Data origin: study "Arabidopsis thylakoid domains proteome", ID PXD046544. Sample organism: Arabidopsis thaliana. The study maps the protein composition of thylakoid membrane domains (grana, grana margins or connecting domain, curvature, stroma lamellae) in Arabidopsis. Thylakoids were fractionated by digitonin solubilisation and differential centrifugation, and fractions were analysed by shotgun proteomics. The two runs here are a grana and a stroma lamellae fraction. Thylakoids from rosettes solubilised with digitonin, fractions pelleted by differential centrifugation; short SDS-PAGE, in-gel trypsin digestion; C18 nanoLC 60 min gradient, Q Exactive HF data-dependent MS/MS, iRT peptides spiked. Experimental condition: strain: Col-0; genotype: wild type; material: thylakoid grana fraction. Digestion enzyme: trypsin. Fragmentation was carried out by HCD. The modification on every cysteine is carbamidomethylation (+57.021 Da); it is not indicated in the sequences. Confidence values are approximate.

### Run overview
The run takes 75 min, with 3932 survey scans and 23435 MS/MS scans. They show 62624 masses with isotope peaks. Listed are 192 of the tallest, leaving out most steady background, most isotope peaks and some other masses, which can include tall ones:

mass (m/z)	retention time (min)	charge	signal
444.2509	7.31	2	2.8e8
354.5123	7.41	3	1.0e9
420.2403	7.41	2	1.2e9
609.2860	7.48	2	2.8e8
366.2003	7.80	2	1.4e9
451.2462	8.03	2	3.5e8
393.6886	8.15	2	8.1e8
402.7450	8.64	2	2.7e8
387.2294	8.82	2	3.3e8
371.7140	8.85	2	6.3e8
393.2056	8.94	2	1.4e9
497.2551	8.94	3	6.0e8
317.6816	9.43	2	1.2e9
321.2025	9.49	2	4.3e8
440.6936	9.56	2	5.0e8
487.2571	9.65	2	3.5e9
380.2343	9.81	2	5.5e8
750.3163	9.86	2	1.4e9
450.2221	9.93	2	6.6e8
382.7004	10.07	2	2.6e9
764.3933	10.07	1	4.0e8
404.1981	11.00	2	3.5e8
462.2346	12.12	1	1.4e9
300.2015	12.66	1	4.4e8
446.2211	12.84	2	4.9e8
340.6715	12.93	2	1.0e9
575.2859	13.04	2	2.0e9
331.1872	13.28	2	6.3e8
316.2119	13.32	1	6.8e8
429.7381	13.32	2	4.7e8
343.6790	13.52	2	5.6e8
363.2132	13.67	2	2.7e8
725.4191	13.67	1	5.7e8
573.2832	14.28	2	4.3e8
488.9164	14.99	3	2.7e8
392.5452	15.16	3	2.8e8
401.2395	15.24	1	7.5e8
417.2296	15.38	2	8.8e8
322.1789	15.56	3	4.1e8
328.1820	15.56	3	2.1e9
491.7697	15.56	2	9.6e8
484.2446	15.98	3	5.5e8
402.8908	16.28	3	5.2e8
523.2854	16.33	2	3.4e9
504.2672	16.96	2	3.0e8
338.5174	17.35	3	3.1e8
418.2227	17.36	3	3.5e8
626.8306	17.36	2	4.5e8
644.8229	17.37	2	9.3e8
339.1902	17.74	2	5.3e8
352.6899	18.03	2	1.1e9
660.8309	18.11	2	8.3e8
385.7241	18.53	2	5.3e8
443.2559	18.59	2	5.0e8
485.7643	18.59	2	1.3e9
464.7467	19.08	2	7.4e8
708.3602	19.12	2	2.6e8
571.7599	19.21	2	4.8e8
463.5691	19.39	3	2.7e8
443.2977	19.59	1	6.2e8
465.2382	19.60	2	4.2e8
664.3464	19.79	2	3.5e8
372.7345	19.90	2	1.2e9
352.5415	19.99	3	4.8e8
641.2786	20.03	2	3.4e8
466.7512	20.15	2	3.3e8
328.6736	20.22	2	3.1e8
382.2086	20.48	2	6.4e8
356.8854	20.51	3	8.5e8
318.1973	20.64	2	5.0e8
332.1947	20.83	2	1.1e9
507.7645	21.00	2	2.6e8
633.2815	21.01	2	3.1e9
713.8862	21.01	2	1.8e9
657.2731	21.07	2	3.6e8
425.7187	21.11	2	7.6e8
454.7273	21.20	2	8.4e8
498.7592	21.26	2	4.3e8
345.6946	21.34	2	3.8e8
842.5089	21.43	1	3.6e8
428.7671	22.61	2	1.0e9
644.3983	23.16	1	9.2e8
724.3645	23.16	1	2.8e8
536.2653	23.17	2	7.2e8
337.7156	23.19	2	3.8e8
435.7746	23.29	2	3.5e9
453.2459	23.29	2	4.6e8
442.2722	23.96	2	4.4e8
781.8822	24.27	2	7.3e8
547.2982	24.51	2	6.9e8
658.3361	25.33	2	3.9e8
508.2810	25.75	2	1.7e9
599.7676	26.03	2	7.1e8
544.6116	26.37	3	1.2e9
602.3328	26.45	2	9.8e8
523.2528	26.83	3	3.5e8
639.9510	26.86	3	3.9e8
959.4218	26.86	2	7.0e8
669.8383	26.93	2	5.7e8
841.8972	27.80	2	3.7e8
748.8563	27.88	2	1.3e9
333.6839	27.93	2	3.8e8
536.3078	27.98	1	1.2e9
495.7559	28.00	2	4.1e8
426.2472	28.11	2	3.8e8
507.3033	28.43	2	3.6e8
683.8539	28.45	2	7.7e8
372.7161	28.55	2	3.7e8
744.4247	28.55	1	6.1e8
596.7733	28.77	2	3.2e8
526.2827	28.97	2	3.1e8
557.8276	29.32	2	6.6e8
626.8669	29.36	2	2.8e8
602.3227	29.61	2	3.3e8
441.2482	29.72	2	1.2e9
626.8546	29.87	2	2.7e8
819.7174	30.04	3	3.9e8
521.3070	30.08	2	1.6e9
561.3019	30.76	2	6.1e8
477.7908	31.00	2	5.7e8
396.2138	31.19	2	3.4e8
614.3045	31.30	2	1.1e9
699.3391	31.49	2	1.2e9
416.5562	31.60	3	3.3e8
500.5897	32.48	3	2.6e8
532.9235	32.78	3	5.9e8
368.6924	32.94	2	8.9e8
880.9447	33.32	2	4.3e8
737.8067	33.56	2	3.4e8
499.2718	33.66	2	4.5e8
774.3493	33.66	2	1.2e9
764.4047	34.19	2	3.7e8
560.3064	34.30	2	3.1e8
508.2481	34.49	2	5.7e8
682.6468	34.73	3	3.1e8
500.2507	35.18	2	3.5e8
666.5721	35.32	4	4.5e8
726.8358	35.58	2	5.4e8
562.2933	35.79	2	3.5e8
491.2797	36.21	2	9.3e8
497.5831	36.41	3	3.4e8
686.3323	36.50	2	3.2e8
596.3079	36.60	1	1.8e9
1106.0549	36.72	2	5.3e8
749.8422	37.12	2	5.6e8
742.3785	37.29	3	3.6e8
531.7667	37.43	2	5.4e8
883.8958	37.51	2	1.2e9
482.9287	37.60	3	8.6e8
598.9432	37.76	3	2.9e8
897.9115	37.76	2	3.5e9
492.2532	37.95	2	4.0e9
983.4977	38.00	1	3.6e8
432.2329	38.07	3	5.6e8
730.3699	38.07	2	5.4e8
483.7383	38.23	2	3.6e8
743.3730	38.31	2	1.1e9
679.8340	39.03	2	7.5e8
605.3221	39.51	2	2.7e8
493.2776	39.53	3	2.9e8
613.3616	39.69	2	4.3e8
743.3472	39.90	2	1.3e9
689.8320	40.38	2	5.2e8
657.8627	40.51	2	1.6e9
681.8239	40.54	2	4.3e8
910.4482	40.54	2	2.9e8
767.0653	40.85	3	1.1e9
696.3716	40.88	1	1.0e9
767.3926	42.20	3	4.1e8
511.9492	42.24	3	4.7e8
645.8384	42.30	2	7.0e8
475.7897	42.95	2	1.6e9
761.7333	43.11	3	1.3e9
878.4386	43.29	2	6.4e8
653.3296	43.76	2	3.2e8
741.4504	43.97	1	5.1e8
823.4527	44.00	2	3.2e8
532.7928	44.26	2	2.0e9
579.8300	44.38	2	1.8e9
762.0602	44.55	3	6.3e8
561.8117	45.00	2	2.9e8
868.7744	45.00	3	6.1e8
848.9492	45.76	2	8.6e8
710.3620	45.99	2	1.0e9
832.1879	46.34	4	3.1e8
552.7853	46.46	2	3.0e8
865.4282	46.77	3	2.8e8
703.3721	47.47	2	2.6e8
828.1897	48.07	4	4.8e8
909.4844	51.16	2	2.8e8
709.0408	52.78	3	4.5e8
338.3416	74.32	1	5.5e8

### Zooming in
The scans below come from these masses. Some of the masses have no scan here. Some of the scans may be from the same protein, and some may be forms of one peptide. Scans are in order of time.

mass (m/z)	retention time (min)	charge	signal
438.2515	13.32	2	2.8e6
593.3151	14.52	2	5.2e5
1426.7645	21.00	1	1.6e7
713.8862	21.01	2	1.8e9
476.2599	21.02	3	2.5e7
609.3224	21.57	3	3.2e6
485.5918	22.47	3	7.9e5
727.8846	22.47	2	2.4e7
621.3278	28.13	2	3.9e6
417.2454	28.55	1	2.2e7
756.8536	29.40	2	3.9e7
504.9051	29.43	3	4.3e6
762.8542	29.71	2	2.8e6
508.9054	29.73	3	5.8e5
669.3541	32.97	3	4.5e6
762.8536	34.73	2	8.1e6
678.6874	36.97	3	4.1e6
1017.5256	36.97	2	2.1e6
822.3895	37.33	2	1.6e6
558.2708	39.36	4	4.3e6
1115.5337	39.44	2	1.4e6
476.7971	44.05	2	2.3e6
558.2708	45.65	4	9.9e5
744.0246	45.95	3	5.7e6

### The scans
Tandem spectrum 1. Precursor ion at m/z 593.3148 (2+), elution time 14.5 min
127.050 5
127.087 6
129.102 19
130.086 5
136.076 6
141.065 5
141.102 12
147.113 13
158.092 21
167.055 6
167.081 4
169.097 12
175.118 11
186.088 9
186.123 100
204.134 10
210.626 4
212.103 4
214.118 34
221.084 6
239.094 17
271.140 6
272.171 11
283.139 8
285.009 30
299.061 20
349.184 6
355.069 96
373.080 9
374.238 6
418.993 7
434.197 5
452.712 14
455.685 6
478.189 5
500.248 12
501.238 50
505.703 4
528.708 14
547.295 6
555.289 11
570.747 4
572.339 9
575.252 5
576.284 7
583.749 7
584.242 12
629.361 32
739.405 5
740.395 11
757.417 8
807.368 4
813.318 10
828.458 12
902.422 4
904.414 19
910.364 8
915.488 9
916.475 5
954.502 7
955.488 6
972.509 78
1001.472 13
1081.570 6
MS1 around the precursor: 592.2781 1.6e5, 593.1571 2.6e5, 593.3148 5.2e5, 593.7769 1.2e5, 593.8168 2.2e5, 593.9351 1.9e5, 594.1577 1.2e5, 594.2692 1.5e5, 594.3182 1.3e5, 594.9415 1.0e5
Assignments: 147.113: y1 +K, 204.134: y2 +G, 374.238: y4 +GL, 572.339: y6 +PT, 629.361: y7 +G, 757.417: y8 +Q, 828.458: y9 +A, 915.488: y10 +S, 972.509: y11 +G, 214.118: b2 +NV, 271.140: b3 +G, 129.102: y1-18, 130.086: y1-17, 739.405: y8-18, 740.395: y8-17, 954.502: y11-18, 955.488: y11-17, 186.123: a2, 283.139: QGP internal
Match: NVGSAQGPTGLGK - 99%
Protein: Photosystem II CP43 reaction center protein (psbC, P56778)

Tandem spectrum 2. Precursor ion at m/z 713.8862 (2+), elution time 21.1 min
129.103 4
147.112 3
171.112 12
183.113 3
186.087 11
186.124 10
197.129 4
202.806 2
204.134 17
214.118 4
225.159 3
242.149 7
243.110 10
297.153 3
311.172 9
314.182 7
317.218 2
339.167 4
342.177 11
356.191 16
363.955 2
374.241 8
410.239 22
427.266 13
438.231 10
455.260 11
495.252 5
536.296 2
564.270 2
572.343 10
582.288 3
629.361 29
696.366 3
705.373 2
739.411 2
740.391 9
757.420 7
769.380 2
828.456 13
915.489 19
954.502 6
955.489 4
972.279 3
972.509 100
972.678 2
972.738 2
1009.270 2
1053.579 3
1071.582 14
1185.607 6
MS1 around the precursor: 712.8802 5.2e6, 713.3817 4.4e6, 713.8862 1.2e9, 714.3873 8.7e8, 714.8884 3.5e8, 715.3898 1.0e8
Compared with scan 1, this peptide measures about 241.14 Da heavier. The peaks in common include that scan's y2, y4, y6, y7, y8, y9, y10 and y11. Moved by the same mass: scan 1's b2 to 455.260 (b5 here).
Assignments: 147.112: y1 +K, 204.134: y2 +G, 317.218: y3 +L, 374.241: y4 +G, 572.343: y6 +PT, 629.361: y7 +G, 757.420: y8 +Q, 828.456: y9 +A, 915.489: y10 +S, 972.509: y11 +G, 1071.582: y12 +V, 536.296: y12(2+), 1185.607: y13 +N, 171.112: b2 +LG, 242.149: b3 +A, 356.191: b4 +N, 455.260: b5 +V, 129.103: y1-18, 186.124: y2-18, 739.411: y8-18, 740.391: y8-17, 954.502: y11-18, 955.489: y11-17, 339.167: b4-17, 438.231: b5-17, 495.252: b6-17, 582.288: b7-17, 427.266: a5, 705.373: p-17(2+), 186.087: AN internal, 214.118: NV internal, 243.110: GAN internal, 342.177: GANV internal
Match: LGANVGSAQGPTGLGK - 99%
Protein: Photosystem II CP43 reaction center protein (psbC, P56778)

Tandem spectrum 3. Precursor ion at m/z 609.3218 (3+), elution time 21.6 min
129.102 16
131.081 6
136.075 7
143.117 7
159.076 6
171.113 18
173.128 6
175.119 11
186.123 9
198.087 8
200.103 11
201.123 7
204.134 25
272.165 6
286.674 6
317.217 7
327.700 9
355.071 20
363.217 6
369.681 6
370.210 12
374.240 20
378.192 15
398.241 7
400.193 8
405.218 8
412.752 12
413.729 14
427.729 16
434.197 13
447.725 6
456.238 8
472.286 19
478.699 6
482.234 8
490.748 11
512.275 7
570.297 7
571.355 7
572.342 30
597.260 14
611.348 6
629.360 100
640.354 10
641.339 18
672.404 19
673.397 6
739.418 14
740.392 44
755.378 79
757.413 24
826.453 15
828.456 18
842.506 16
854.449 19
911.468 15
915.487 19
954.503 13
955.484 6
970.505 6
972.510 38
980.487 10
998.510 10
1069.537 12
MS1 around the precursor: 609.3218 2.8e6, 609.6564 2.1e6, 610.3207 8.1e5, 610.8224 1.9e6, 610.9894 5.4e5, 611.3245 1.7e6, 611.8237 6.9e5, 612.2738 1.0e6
Relative to scan 2, this peptide measures about 399.19 Da heavier. Recurring here: that scan's y3, y4, y6, y7, y8, y9, y10 and y11. Moved by the same mass: scan 2's b2 to 570.297 (b5 here), b3 to 641.339 (b6 here), b4 to 755.378 (b7 here), b5 to 854.449 (b8 here).
Assignments: 204.134: y2 +GK, 317.217: y3 +L, 374.240: y4 +G, 572.342: y6 +PT, 286.674: y6(2+), 629.360: y7 +G, 757.413: y8 +Q, 828.456: y9 +A, 915.487: y10 +S, 972.510: y11 +G, 400.193: b3 +DQR, 570.297: b5 +LG, 641.339: b6 +A, 755.378: b7 +N, 378.192: b7(2+), 854.449: b8 +V, 427.729: b8(2+), 911.468: b9 +G, 456.238: b9(2+), 1069.537: b11 +SA, 129.102: y1-18, 186.123: y2-18, 611.348: y7-18, 740.392: y8-17, 370.210: y8-18(2+), 954.503: y11-18, 955.484: y11-17, 369.681: b7-17(2+), 447.725: b9-17(2+), 980.487: b10-18, 490.748: b10-18(2+), 826.453: a8, 131.081: SA-28 internal, 143.117: LG-28 internal, 159.076: SA internal, 171.113: LG internal, 200.103: AQ internal
Match: DQRLGANVGSAQGPTGLGK - 99%
Protein: Photosystem II CP43 reaction center protein (psbC, P56778)

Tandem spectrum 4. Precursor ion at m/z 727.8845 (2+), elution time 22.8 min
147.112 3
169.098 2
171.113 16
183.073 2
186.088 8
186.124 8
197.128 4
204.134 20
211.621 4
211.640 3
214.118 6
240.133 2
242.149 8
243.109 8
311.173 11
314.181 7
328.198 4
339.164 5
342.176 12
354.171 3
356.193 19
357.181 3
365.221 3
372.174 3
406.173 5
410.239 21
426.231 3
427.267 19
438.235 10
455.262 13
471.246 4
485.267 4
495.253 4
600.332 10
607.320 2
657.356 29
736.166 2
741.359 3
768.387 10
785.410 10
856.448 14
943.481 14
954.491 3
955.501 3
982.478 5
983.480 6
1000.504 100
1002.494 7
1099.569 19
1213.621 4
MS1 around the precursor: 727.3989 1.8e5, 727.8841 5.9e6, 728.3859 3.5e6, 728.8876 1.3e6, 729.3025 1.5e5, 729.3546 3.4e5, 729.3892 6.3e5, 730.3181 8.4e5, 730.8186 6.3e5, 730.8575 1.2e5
Compared with scan 2, this peptide measures about 28.00 Da heavier. Shared peaks include that scan's b2, b3, b4, b5, y1 and y2. Moved by the same mass: that scan's y6 to 600.332, y7 to 657.356, y8 to 785.410, y9 to 856.448, y10 to 943.481.
Assignments: 147.112: y1 +K, 204.134: y2 +G, 600.332: y6, 657.356: y7 +G, 785.410: y8 +Q, 856.448: y9 +A, 943.481: y10 +S, 1000.504: y11 +G, 1099.569: y12 +V, 1213.621: y13 +N, 607.320: y13(2+), 171.113: b2 +LG, 242.149: b3 +A, 356.193: b4 +N, 455.262: b5 +V, 186.124: y2-18, 485.267: y5-18, 768.387: y8-17, 983.480: y11-17, 339.164: b4-17, 438.235: b5-17, 495.253: b6-17, 328.198: a4, 427.267: a5, 186.088: AN internal, 214.118: NV internal, 243.109: GAN internal, 342.176: GANV internal
Match: LGANVGSAQGPT(fo)GLGK - 85%; alternatively anything else - 15%
Protein: Photosystem II CP43 reaction center protein (psbC, P56778)

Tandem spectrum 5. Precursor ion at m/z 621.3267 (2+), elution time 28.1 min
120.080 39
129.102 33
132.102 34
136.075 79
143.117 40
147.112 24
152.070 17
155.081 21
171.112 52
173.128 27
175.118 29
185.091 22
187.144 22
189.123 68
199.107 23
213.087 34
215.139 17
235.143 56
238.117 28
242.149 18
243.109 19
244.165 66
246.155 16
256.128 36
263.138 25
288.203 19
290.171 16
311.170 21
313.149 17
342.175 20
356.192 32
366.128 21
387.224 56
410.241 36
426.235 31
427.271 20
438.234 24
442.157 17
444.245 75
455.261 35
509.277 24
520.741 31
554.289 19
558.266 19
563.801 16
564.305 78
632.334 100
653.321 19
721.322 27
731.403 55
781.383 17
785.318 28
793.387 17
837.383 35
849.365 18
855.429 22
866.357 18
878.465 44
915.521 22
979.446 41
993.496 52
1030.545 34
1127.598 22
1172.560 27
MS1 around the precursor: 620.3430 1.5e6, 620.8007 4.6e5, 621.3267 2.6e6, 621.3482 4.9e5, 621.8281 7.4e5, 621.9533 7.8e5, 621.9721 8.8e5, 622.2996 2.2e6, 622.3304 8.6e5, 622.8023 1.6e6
Relative to scan 2, the neutral mass is about 185.12 Da lighter. Recurring here: that scan's b2, b3, b4 and b5. Shifted by that mass: that scan's y3 to 132.102 (y1 here), y4 to 189.123 (y2 here), y6 to 387.224 (y4 here), y7 to 444.245 (y5 here).
Assignments: 132.102: y1 +L, 189.123: y2 +G, 290.171: y3 +T, 387.224: y4 +P, 444.245: y5 +G, 171.112: b2 +LG, 242.149: b3 +A, 356.192: b4 +N, 455.261: b5 +V, 855.429: b10, 426.235: y5-18, 554.289: y6-18, 438.234: b5-17, 653.321: b8-17, 781.383: b9-17, 143.117: a2, 238.117: GPT-18 internal, 243.109: GAN internal, 256.128: GPT internal, 313.149: GPTG internal, 342.175: GANV internal
Match: LGANVGSAQGPTGL - 99%
Protein: Photosystem II CP43 reaction center protein (psbC, P56778)

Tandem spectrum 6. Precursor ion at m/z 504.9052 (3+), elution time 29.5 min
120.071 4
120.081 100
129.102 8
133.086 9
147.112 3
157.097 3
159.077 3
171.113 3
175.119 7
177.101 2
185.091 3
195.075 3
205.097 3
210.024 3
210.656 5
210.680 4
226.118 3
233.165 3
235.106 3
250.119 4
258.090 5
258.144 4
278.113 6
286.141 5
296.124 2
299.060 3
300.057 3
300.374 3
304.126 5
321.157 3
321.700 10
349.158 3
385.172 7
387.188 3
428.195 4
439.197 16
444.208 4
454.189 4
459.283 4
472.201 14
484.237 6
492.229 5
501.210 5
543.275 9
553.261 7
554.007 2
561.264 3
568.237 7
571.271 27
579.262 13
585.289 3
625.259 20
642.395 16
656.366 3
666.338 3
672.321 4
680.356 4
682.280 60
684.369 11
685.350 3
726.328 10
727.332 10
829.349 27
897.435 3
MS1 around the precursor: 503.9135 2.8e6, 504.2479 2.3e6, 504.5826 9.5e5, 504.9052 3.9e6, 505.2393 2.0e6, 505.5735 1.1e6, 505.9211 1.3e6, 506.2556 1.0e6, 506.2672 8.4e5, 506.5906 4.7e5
Assignments: 175.119: y1 +R, 439.197: y3 +TM(diox), 568.237: y4 +E, 625.259: y5 +G, 682.280: y6 +G, 829.349: y7 +F, 185.091: b2 +SP, 286.141: b3 +T, 472.201: b5 +GE, 571.271: b6 +V, 304.126: y5-18(2+), 454.189: b5-18, 553.261: b6-18, 666.338: b7-18, 157.097: a2, 258.144: a3, 444.208: a5, 543.275: a6, 159.077: TG internal, 177.101: FG-28 internal, 205.097: FG internal, 385.172: PTGE internal, 387.188: TGEV internal, 484.237: PTGEV internal, 120.081: imm. F
Match: SPTGEVIFGGETM(diox)R - 90%
Protein: Photosystem II CP43 reaction center protein (psbC, P56778)

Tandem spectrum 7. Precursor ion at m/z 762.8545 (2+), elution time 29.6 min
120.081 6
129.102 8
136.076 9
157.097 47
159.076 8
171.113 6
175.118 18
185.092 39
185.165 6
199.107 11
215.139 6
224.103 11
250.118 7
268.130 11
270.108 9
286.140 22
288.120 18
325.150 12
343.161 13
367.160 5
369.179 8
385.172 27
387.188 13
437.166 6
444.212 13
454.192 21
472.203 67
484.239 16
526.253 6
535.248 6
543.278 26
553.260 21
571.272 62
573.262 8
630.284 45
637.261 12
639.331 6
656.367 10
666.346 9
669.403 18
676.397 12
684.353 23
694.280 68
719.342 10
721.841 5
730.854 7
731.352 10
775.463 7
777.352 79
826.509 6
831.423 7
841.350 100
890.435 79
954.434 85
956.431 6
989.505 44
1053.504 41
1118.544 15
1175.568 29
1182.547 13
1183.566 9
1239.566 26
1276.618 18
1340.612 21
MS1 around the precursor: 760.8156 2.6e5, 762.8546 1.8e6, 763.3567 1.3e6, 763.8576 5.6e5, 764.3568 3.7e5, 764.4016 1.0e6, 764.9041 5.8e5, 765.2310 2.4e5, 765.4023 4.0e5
Against scan 6, this peptide measures about 12.00 Da heavier. The peaks in common include scan 6's b2, b3, b5, b6 and y1. Shifted by that mass: that scan's y5 to 637.261, y6 to 694.280, y7 to 841.350.
Assignments: 175.118: y1 +R, 637.261: y5, 694.280: y6 +G, 841.350: y7 +F, 954.434: y8 +I, 1053.504: y9 +V, 1182.547: y10 +E, 1239.566: y11 +G, 1340.612: y12 +T, 719.342: y13(2+) +P, 185.092: b2 +SP, 286.140: b3 +T, 343.161: b4 +G, 472.203: b5 +E, 571.272: b6 +V, 684.353: b7 +I, 831.423: b8 +F, 573.262: y5-64, 630.284: y6-64, 777.352: y7-64, 890.435: y8-64, 989.505: y9-64, 1118.544: y10-64, 1175.568: y11-64, 1276.618: y12-64, 268.130: b3-18, 325.150: b4-18, 454.192: b5-18, 553.260: b6-18, 666.346: b7-18, 157.097: a2, 444.212: a5, 543.278: a6, 730.854: p-64(2+), 159.076: TG internal, 171.113: PT-28 internal, 199.107: PT internal, 270.108: TGE-18 internal, 288.120: TGE internal, 385.172: PTGE internal, 387.188: TGEV internal, 484.239: PTGEV internal, 120.081: imm. F, 731.352: p-64(2+) isotope
Match: SPTGEVIFGGET(fo)M(ox)R - 85%; alternatively anything else - 15%
Protein: Photosystem II CP43 reaction center protein (psbC, P56778)

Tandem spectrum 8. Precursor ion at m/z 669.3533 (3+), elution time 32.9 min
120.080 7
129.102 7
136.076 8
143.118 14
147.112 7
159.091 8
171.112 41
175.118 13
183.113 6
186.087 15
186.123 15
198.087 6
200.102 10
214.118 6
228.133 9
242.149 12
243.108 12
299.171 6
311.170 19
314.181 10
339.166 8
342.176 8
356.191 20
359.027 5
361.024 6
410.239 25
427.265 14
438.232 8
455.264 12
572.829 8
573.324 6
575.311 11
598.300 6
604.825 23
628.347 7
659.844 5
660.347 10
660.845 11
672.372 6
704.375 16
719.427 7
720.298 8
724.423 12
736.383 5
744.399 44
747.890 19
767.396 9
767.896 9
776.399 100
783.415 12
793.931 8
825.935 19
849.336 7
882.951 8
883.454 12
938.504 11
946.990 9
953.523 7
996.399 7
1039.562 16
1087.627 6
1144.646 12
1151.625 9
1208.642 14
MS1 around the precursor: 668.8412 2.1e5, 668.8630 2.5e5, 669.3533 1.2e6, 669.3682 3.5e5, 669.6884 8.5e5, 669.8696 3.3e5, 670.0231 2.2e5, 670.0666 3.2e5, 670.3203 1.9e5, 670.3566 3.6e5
Compared with scan 2, this peptide measures about 579.28 Da heavier. Recurring here: that scan's b2, b3, b4 and b5. Moved by the same mass, divided by the ion's charge: that scan's y2 to 783.415 (y6 here), y4 to 953.523 (y8 here), y6 to 1151.625 (y10 here), y7 to 1208.642 (y11 here), y12(2+) to 825.935 (y16(2+) here).
Assignments: 175.118: y1 +R, 598.300: y4 +YLM(ox), 783.415: y6 +GK, 953.523: y8 +GL, 1151.625: y10 +PT, 1208.642: y11 +G, 604.825: y11(2+), 704.375: y13(2+) +AQ, 747.890: y14(2+) +S, 776.399: y15(2+) +G, 825.935: y16(2+) +V, 882.951: y17(2+) +N, 946.990: y19(2+) +GA, 171.112: b2 +LG, 242.149: b3 +A, 356.191: b4 +N, 455.264: b5 +V, 1087.627: y10-64, 1144.646: y11-64, 572.829: y11-64(2+), 659.844: y12-18(2+), 660.347: y12-17(2+), 672.372: y13-64(2+), 744.399: y15-64(2+), 767.396: y15-18(2+), 793.931: y16-64(2+), 339.166: b4-17, 438.232: b5-17, 143.118: a2, 427.265: a5, 186.087: AN internal, 186.123: GK internal, 200.102: AQ internal, 214.118: NV internal, 228.133: GLG internal, 243.108: GAN internal, 342.176: GANV internal, 136.076: imm. Y, 660.845: y12-17(2+) isotope, 767.896: y15-18(2+) isotope, 883.454: y17(2+) isotope
Match: LGANVGSAQGPTGLGKYLM(ox)R - 99%
Protein: Photosystem II CP43 reaction center protein (psbC, P56778)

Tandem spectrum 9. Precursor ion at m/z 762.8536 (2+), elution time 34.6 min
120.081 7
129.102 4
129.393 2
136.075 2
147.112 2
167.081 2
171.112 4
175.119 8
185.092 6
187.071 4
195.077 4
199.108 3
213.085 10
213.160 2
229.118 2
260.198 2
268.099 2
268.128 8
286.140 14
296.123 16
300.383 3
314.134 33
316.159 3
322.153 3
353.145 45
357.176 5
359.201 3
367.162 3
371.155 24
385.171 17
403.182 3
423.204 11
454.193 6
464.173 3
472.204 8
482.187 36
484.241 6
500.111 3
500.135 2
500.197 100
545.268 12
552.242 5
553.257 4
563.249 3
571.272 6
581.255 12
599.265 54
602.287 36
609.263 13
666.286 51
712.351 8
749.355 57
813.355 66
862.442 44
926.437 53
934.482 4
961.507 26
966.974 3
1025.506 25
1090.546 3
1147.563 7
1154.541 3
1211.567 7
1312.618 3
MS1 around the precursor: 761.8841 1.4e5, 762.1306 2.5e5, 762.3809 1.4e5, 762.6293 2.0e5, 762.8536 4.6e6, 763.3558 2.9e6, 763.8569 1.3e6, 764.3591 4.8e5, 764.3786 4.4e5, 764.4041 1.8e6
Assignments: 175.119: y1 +R, 322.153: y2 +M(ox), 423.204: y3 +T, 552.242: y4 +E, 609.263: y5 +G, 666.286: y6 +G, 813.355: y7 +F, 926.437: y8 +I, 1025.506: y9 +V, 1154.541: y10 +E, 1211.567: y11 +G, 1312.618: y12 +T, 213.085: b2 +(fo)-SP, 314.134: b3 +T, 371.155: b4 +G, 500.197: b5 +E, 599.265: b6 +V, 712.351: b7 +I, 359.201: y3-64, 545.268: y5-64, 602.287: y6-64, 749.355: y7-64, 862.442: y8-64, 961.507: y9-64, 1090.546: y10-64, 1147.563: y11-64, 195.077: b2-18, 296.123: b3-18, 353.145: b4-18, 482.187: b5-18, 581.255: b6-18, 185.092: a2, 286.140: a3, 472.204: a5, 571.272: a6, 171.112: PT-28 internal, 187.071: GE internal, 199.108: PT internal, 213.160: VI internal, 229.118: EV internal, 385.171: PTGE internal, 484.241: PTGEV internal, 120.081: imm. F
Match: (fo)-SPTGEVIFGGETM(ox)R - 80%; alternatively S(fo)PTGEVIFGGETM(ox)R - 10%
Protein: Photosystem II CP43 reaction center protein (psbC, P56778)

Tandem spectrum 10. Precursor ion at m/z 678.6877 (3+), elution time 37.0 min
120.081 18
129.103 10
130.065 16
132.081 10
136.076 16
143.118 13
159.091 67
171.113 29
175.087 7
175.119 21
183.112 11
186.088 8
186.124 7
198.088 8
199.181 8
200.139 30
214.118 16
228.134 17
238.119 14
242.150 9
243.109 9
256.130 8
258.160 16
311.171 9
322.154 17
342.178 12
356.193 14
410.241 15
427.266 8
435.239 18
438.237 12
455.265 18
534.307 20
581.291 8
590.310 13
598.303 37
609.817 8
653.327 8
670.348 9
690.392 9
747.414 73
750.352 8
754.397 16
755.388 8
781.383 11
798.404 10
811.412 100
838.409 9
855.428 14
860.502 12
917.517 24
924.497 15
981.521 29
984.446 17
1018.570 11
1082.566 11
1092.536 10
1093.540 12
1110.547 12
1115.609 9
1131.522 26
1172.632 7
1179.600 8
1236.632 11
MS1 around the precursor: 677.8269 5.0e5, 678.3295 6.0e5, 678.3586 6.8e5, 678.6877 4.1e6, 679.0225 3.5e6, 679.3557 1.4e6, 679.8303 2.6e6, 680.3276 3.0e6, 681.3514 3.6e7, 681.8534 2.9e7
Relative to scan 8, this peptide measures about 28.00 Da heavier. Recurring here: that scan's b2, b3, b4, b5, y1 and y4. Shifted by that mass: scan 8's y6 to 811.412, y8 to 981.521, y11 to 1236.632.
Assignments: 175.119: y1 +R, 322.154: y2 +M(ox), 435.239: y3 +L, 598.303: y4 +Y, 754.397: y5 +K(fo), 811.412: y6 +G, 924.497: y7 +L, 981.521: y8 +G, 1082.566: y9 +T, 1179.600: y10 +P, 590.310: y10(2+), 1236.632: y11 +G, 171.113: b2 +LG, 242.150: b3 +A, 356.193: b4 +N, 455.265: b5 +V, 670.348: b8 +GSA, 798.404: b9 +Q, 855.428: b10 +G, 1110.547: b13 +PTG, 534.307: y4-64, 690.392: y5-64, 747.414: y6-64, 860.502: y7-64, 917.517: y8-64, 1018.570: y9-64, 609.817: y11-18(2+), 438.237: b5-17, 653.327: b8-17, 781.383: b9-17, 838.409: b10-17, 1092.536: b13-18, 1093.540: b13-17, 143.118: a2, 427.266: a5, 186.088: AN internal, 186.124: NV-28 internal, 214.118: NV internal, 228.134: GLG internal, 238.119: GPT-18 internal, 243.109: GAN internal, 256.130: GPT internal, 342.178: GANV internal, 136.076: imm. Y
Match: LGANVGSAQGPTGLGK(fo)YLM(ox)R - 90%
Protein: Photosystem II CP43 reaction center protein (psbC, P56778)

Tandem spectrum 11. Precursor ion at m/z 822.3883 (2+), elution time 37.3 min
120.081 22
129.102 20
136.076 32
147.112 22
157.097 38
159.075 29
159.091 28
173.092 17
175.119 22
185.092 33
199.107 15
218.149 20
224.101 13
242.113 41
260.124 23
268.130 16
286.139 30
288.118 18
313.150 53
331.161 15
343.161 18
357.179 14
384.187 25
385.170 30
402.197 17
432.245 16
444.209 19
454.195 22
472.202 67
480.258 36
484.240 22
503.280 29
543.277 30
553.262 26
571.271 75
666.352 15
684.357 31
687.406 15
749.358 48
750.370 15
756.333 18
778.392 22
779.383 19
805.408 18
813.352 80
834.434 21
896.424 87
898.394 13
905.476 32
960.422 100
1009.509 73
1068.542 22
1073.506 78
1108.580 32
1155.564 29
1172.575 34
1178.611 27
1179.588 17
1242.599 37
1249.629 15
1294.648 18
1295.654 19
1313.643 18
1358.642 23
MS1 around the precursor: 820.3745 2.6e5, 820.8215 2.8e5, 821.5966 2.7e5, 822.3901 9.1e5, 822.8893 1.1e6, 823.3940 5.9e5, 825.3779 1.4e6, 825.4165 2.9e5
Against scan 7, this peptide measures about 119.07 Da heavier. Shared peaks include that scan's b2, b3, b4, b5, b6 and b7. Shifted by that mass: scan 7's y5 to 756.333 (y6 here), y6 to 813.352 (y7 here), y7 to 960.422 (y8 here), y8 to 1073.506 (y9 here), y9 to 1172.575 (y10 here).
Assignments: 756.333: y6, 813.352: y7 +G, 960.422: y8 +F, 1073.506: y9 +I, 1172.575: y10 +V, 1358.642: y12 +GE, 185.092: b2 +SP, 286.139: b3 +T, 343.161: b4 +G, 472.202: b5 +E, 571.271: b6 +V, 684.357: b7 +I, 749.358: y7-64, 896.424: y8-64, 1009.509: y9-64, 1108.580: y10-64, 1294.648: y12-64, 268.130: b3-18, 454.195: b5-18, 553.262: b6-18, 157.097: a2, 444.209: a5, 543.277: a6, 288.118: TGE internal, 385.170: PTGE internal, 484.240: PTGEV internal, 120.081: imm. F, 1295.654: y12-64 isotope
Match: SPTGEVIFGGETM(ox)RF - 99%
Protein: Photosystem II CP43 reaction center protein (psbC, P56778)

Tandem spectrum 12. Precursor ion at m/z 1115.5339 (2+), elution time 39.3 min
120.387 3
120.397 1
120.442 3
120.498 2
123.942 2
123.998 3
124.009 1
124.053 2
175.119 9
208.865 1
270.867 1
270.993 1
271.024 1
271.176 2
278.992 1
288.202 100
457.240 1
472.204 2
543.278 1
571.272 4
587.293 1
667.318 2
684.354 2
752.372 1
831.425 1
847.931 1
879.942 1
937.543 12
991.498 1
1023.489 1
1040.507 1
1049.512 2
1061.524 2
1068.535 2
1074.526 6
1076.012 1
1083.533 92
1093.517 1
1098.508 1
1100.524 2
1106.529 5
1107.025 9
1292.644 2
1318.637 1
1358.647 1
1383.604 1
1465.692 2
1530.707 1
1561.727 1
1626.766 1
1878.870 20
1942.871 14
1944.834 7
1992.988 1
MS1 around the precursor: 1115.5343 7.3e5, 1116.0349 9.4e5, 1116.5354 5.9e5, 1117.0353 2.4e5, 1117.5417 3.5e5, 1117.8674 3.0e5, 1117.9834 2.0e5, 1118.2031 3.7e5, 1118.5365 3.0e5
Relative to scan 11, this peptide measures about 586.29 Da heavier. The peaks in common include that scan's b5, b6 and b7.
Assignments: 175.119: y1 +R, 288.202: y2 +L, 752.372: y5 +FW(ox)D, 879.942: y14(2+), 1023.489: y17(2+) +TGE, 472.204: b5, 571.272: b6 +V, 684.354: b7 +I, 831.425: b8 +F, 1942.871: b17, 271.176: y2-17, 587.293: y4-18, 847.931: y14-64(2+), 991.498: y17-64(2+), 1878.870: b17-64, 543.278: a6, 1083.533: p-64(2+), 1106.529: p-18(2+), 1107.025: p-17(2+)
Match: SPTGEVIFGGETM(ox)RFW(ox)DLR - 70%; alternatively anything else - 30%
Protein: Photosystem II CP43 reaction center protein (psbC, P56778), if the peptide is right

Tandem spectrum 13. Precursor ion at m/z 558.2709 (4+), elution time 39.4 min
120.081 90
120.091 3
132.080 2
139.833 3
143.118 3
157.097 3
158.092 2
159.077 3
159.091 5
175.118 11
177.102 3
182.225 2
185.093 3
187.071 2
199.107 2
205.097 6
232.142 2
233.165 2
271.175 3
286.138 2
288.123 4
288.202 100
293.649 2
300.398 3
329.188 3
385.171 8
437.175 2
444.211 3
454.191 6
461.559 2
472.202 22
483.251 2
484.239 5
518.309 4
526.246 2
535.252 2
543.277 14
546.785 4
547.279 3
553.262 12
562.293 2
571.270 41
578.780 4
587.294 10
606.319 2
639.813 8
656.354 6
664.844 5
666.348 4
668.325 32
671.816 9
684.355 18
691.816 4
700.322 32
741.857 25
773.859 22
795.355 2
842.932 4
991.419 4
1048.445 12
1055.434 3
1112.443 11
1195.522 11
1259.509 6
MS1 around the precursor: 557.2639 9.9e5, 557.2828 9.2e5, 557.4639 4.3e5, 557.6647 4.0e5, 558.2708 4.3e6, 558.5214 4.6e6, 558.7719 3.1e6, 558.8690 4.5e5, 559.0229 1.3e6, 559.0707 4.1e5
Compared with scan 11, this peptide measures about 586.29 Da heavier. Shared peaks include that scan's b2, b3, b5, b6 and b7.
Assignments: 175.118: y1 +R, 288.202: y2 +L, 578.780: y8(2+), 671.816: y10(2+) +GE, 700.322: y11(2+) +G, 773.859: y12(2+) +F, 185.093: b2 +SP, 286.138: b3 +T, 472.202: b5 +GE, 571.270: b6 +V, 684.355: b7 +I, 158.092: y1-17, 271.175: y2-17, 587.294: y4-18, 639.813: y10-64(2+), 668.325: y11-64(2+), 741.857: y12-64(2+), 454.191: b5-18, 553.262: b6-18, 666.348: b7-18, 157.097: a2, 444.211: a5, 543.277: a6, 159.077: TG internal, 177.102: FG-28 internal, 187.071: GE internal, 199.107: PT internal, 205.097: FG internal, 385.171: PTGE internal, 484.239: PTGEV internal, 120.081: imm. F, 159.091: imm. W
Match: SPTGEVIFGGETM(ox)RFW(ox)DLR - 70%; alternatively anything else - 30%
Protein: Photosystem II CP43 reaction center protein (psbC, P56778), if the peptide is right

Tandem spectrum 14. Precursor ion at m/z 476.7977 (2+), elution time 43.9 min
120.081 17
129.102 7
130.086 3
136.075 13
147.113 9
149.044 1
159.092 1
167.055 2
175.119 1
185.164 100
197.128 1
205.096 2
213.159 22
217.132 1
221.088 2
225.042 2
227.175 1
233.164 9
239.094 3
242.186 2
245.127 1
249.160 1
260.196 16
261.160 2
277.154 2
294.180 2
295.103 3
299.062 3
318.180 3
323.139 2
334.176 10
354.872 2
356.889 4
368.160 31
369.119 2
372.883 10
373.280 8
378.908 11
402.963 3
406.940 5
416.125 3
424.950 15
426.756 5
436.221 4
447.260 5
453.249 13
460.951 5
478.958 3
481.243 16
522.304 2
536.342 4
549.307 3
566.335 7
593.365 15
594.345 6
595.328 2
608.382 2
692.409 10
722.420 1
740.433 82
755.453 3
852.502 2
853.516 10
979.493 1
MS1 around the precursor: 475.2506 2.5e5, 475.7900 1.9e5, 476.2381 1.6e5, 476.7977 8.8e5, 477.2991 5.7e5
Assignments: 147.113: y1 +K, 260.196: y2 +L, 373.280: y3 +L, 536.342: y4 +Y, 593.365: y5 +G, 740.433: y6 +F, 853.516: y7 +I, 213.159: b2 +VI, 129.102: y1-18, 130.086: y1-17, 242.186: y2-18, 185.164: a2, 205.096: FG internal, 227.175: LL internal, 233.164: IF-28 internal, 249.160: YL-28 internal, 261.160: IF internal, 277.154: YL internal, 318.180: IFG internal, 334.176: GYL internal, 368.160: FGY internal, 447.260: GYLL internal, 481.243: IFGY internal, 120.081: imm. F, 136.075: imm. Y
Match: VIFGYLLK - 99%
Protein: Photosystem II CP43 reaction center protein (psbC, P56778)

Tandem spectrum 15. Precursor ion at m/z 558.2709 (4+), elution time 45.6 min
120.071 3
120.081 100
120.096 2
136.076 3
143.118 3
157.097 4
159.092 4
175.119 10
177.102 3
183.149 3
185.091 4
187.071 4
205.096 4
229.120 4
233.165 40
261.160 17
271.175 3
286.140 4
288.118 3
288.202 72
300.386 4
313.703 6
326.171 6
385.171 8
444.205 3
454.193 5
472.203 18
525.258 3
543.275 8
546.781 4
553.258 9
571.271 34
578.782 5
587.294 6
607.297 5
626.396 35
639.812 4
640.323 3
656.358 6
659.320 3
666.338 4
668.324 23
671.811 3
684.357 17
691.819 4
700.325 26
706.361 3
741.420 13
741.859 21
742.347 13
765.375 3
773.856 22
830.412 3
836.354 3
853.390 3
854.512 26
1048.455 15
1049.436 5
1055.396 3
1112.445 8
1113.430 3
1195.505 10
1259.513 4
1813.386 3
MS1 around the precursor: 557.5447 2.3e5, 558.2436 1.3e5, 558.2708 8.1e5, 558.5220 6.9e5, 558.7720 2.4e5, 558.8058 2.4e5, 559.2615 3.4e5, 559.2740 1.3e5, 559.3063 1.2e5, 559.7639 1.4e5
Compared with scan 11, this peptide measures about 586.29 Da heavier. The peaks in common include that scan's b2, b3, b5, b6 and b7.
Assignments: 175.119: y1 +R, 288.202: y2 +L, 578.782: y8(2+), 671.811: y10(2+) +GE, 700.325: y11(2+) +G, 773.856: y12(2+) +F, 185.091: b2 +SP, 286.140: b3 +T, 472.203: b5 +GE, 571.271: b6 +V, 684.357: b7 +I, 271.175: y2-17, 587.294: y4-18, 546.781: y8-64(2+), 639.812: y10-64(2+), 668.324: y11-64(2+), 741.859: y12-64(2+), 454.193: b5-18, 553.258: b6-18, 666.338: b7-18, 157.097: a2, 444.205: a5, 543.275: a6, 656.358: a7, 177.102: FG-28 internal, 187.071: GE internal, 205.096: FG internal, 229.120: EV internal, 233.165: IF-28 internal, 261.160: IF internal, 288.118: TGE internal, 385.171: PTGE internal, 120.081: imm. F, 159.092: imm. W
Match: SPTGEVIFGGETM(ox)RFW(ox)DLR - 70%; alternatively anything else - 30%
Protein: Photosystem II CP43 reaction center protein (psbC, P56778), if the peptide is right

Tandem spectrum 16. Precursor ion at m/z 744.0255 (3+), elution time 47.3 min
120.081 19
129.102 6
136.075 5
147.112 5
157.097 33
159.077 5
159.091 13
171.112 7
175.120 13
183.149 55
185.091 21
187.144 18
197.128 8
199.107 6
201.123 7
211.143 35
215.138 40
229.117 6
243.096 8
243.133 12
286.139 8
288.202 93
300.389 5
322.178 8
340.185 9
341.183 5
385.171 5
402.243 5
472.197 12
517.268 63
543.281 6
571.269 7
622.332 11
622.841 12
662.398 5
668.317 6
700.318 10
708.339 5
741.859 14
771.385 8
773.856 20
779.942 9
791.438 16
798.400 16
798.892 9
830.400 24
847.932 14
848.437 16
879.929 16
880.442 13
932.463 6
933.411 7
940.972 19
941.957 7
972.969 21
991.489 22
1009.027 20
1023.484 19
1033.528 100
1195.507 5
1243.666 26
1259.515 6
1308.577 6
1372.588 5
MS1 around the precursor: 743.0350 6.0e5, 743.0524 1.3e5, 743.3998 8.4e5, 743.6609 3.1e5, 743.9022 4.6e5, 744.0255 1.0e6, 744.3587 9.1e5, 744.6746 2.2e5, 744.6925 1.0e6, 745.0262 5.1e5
Assignments: 175.120: y1 +R, 288.202: y2 +L, 700.318: y11(2+), 773.856: y12(2+) +F, 830.400: y13(2+) +I, 879.929: y14(2+) +V, 972.969: y16(2+) +GE, 1023.484: y17(2+) +T, 185.091: b2 +SP, 286.139: b3 +T, 472.197: b5 +GE, 571.269: b6 +V, 741.859: y12-64(2+), 798.400: y13-64(2+), 847.932: y14-64(2+), 991.489: y17-64(2+), 157.097: a2, 385.171: PTGE internal, 120.081: imm. F, 159.091: imm. W, 848.437: y14-64(2+) isotope
Match: SPTGEVIFGGETM(ox)RFW(ox)DLR - 35%; alternatively anything else - 65%
Protein: Photosystem II CP43 reaction center protein (psbC, P56778), if the peptide is right

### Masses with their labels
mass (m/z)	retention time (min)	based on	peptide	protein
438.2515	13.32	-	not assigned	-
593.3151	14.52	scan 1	NVGSAQGPTGLGK	psbC
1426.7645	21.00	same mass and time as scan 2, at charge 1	LGANVGSAQGPTGLGK	psbC
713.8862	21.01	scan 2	LGANVGSAQGPTGLGK	psbC
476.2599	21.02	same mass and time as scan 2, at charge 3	LGANVGSAQGPTGLGK	psbC
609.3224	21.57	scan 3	DQRLGANVGSAQGPTGLGK	psbC
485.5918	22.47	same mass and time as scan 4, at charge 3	LGANVGSAQGPT(fo)GLGK	psbC
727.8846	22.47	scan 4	LGANVGSAQGPT(fo)GLGK	psbC
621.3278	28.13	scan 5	LGANVGSAQGPTGL	psbC
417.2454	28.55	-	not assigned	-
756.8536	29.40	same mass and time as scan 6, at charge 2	SPTGEVIFGGETM(diox)R	psbC
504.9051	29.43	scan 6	SPTGEVIFGGETM(diox)R	psbC
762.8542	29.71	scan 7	SPTGEVIFGGET(fo)M(ox)R	psbC
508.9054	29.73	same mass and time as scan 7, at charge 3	SPTGEVIFGGET(fo)M(ox)R	psbC
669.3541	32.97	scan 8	LGANVGSAQGPTGLGKYLM(ox)R	psbC
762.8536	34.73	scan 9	(fo)-SPTGEVIFGGETM(ox)R (site uncertain)	psbC
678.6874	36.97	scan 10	LGANVGSAQGPTGLGK(fo)YLM(ox)R	psbC
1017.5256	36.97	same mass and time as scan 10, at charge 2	LGANVGSAQGPTGLGK(fo)YLM(ox)R	psbC
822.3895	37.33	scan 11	SPTGEVIFGGETM(ox)RF	psbC
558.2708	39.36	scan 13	SPTGEVIFGGETM(ox)RFW(ox)DLR (uncertain)	psbC, if the peptide is right
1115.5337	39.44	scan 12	SPTGEVIFGGETM(ox)RFW(ox)DLR (uncertain)	psbC, if the peptide is right
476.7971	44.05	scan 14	VIFGYLLK	psbC
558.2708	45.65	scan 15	SPTGEVIFGGETM(ox)RFW(ox)DLR (uncertain)	psbC, if the peptide is right
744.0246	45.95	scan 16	SPTGEVIFGGETM(ox)RFW(ox)DLR (only a guess)	psbC, if the peptide is right

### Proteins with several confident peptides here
- Scans 1, 2, 3, 4, 5, 6, 7, 8, 9, 10, 11 and 14: 8 peptides of Photosystem II CP43 reaction center protein (psbC, P56778). These scans cover residues 208-215 and 321-358 of its 473 residues. Scans 12, 13, 15 and 16 may belong here too.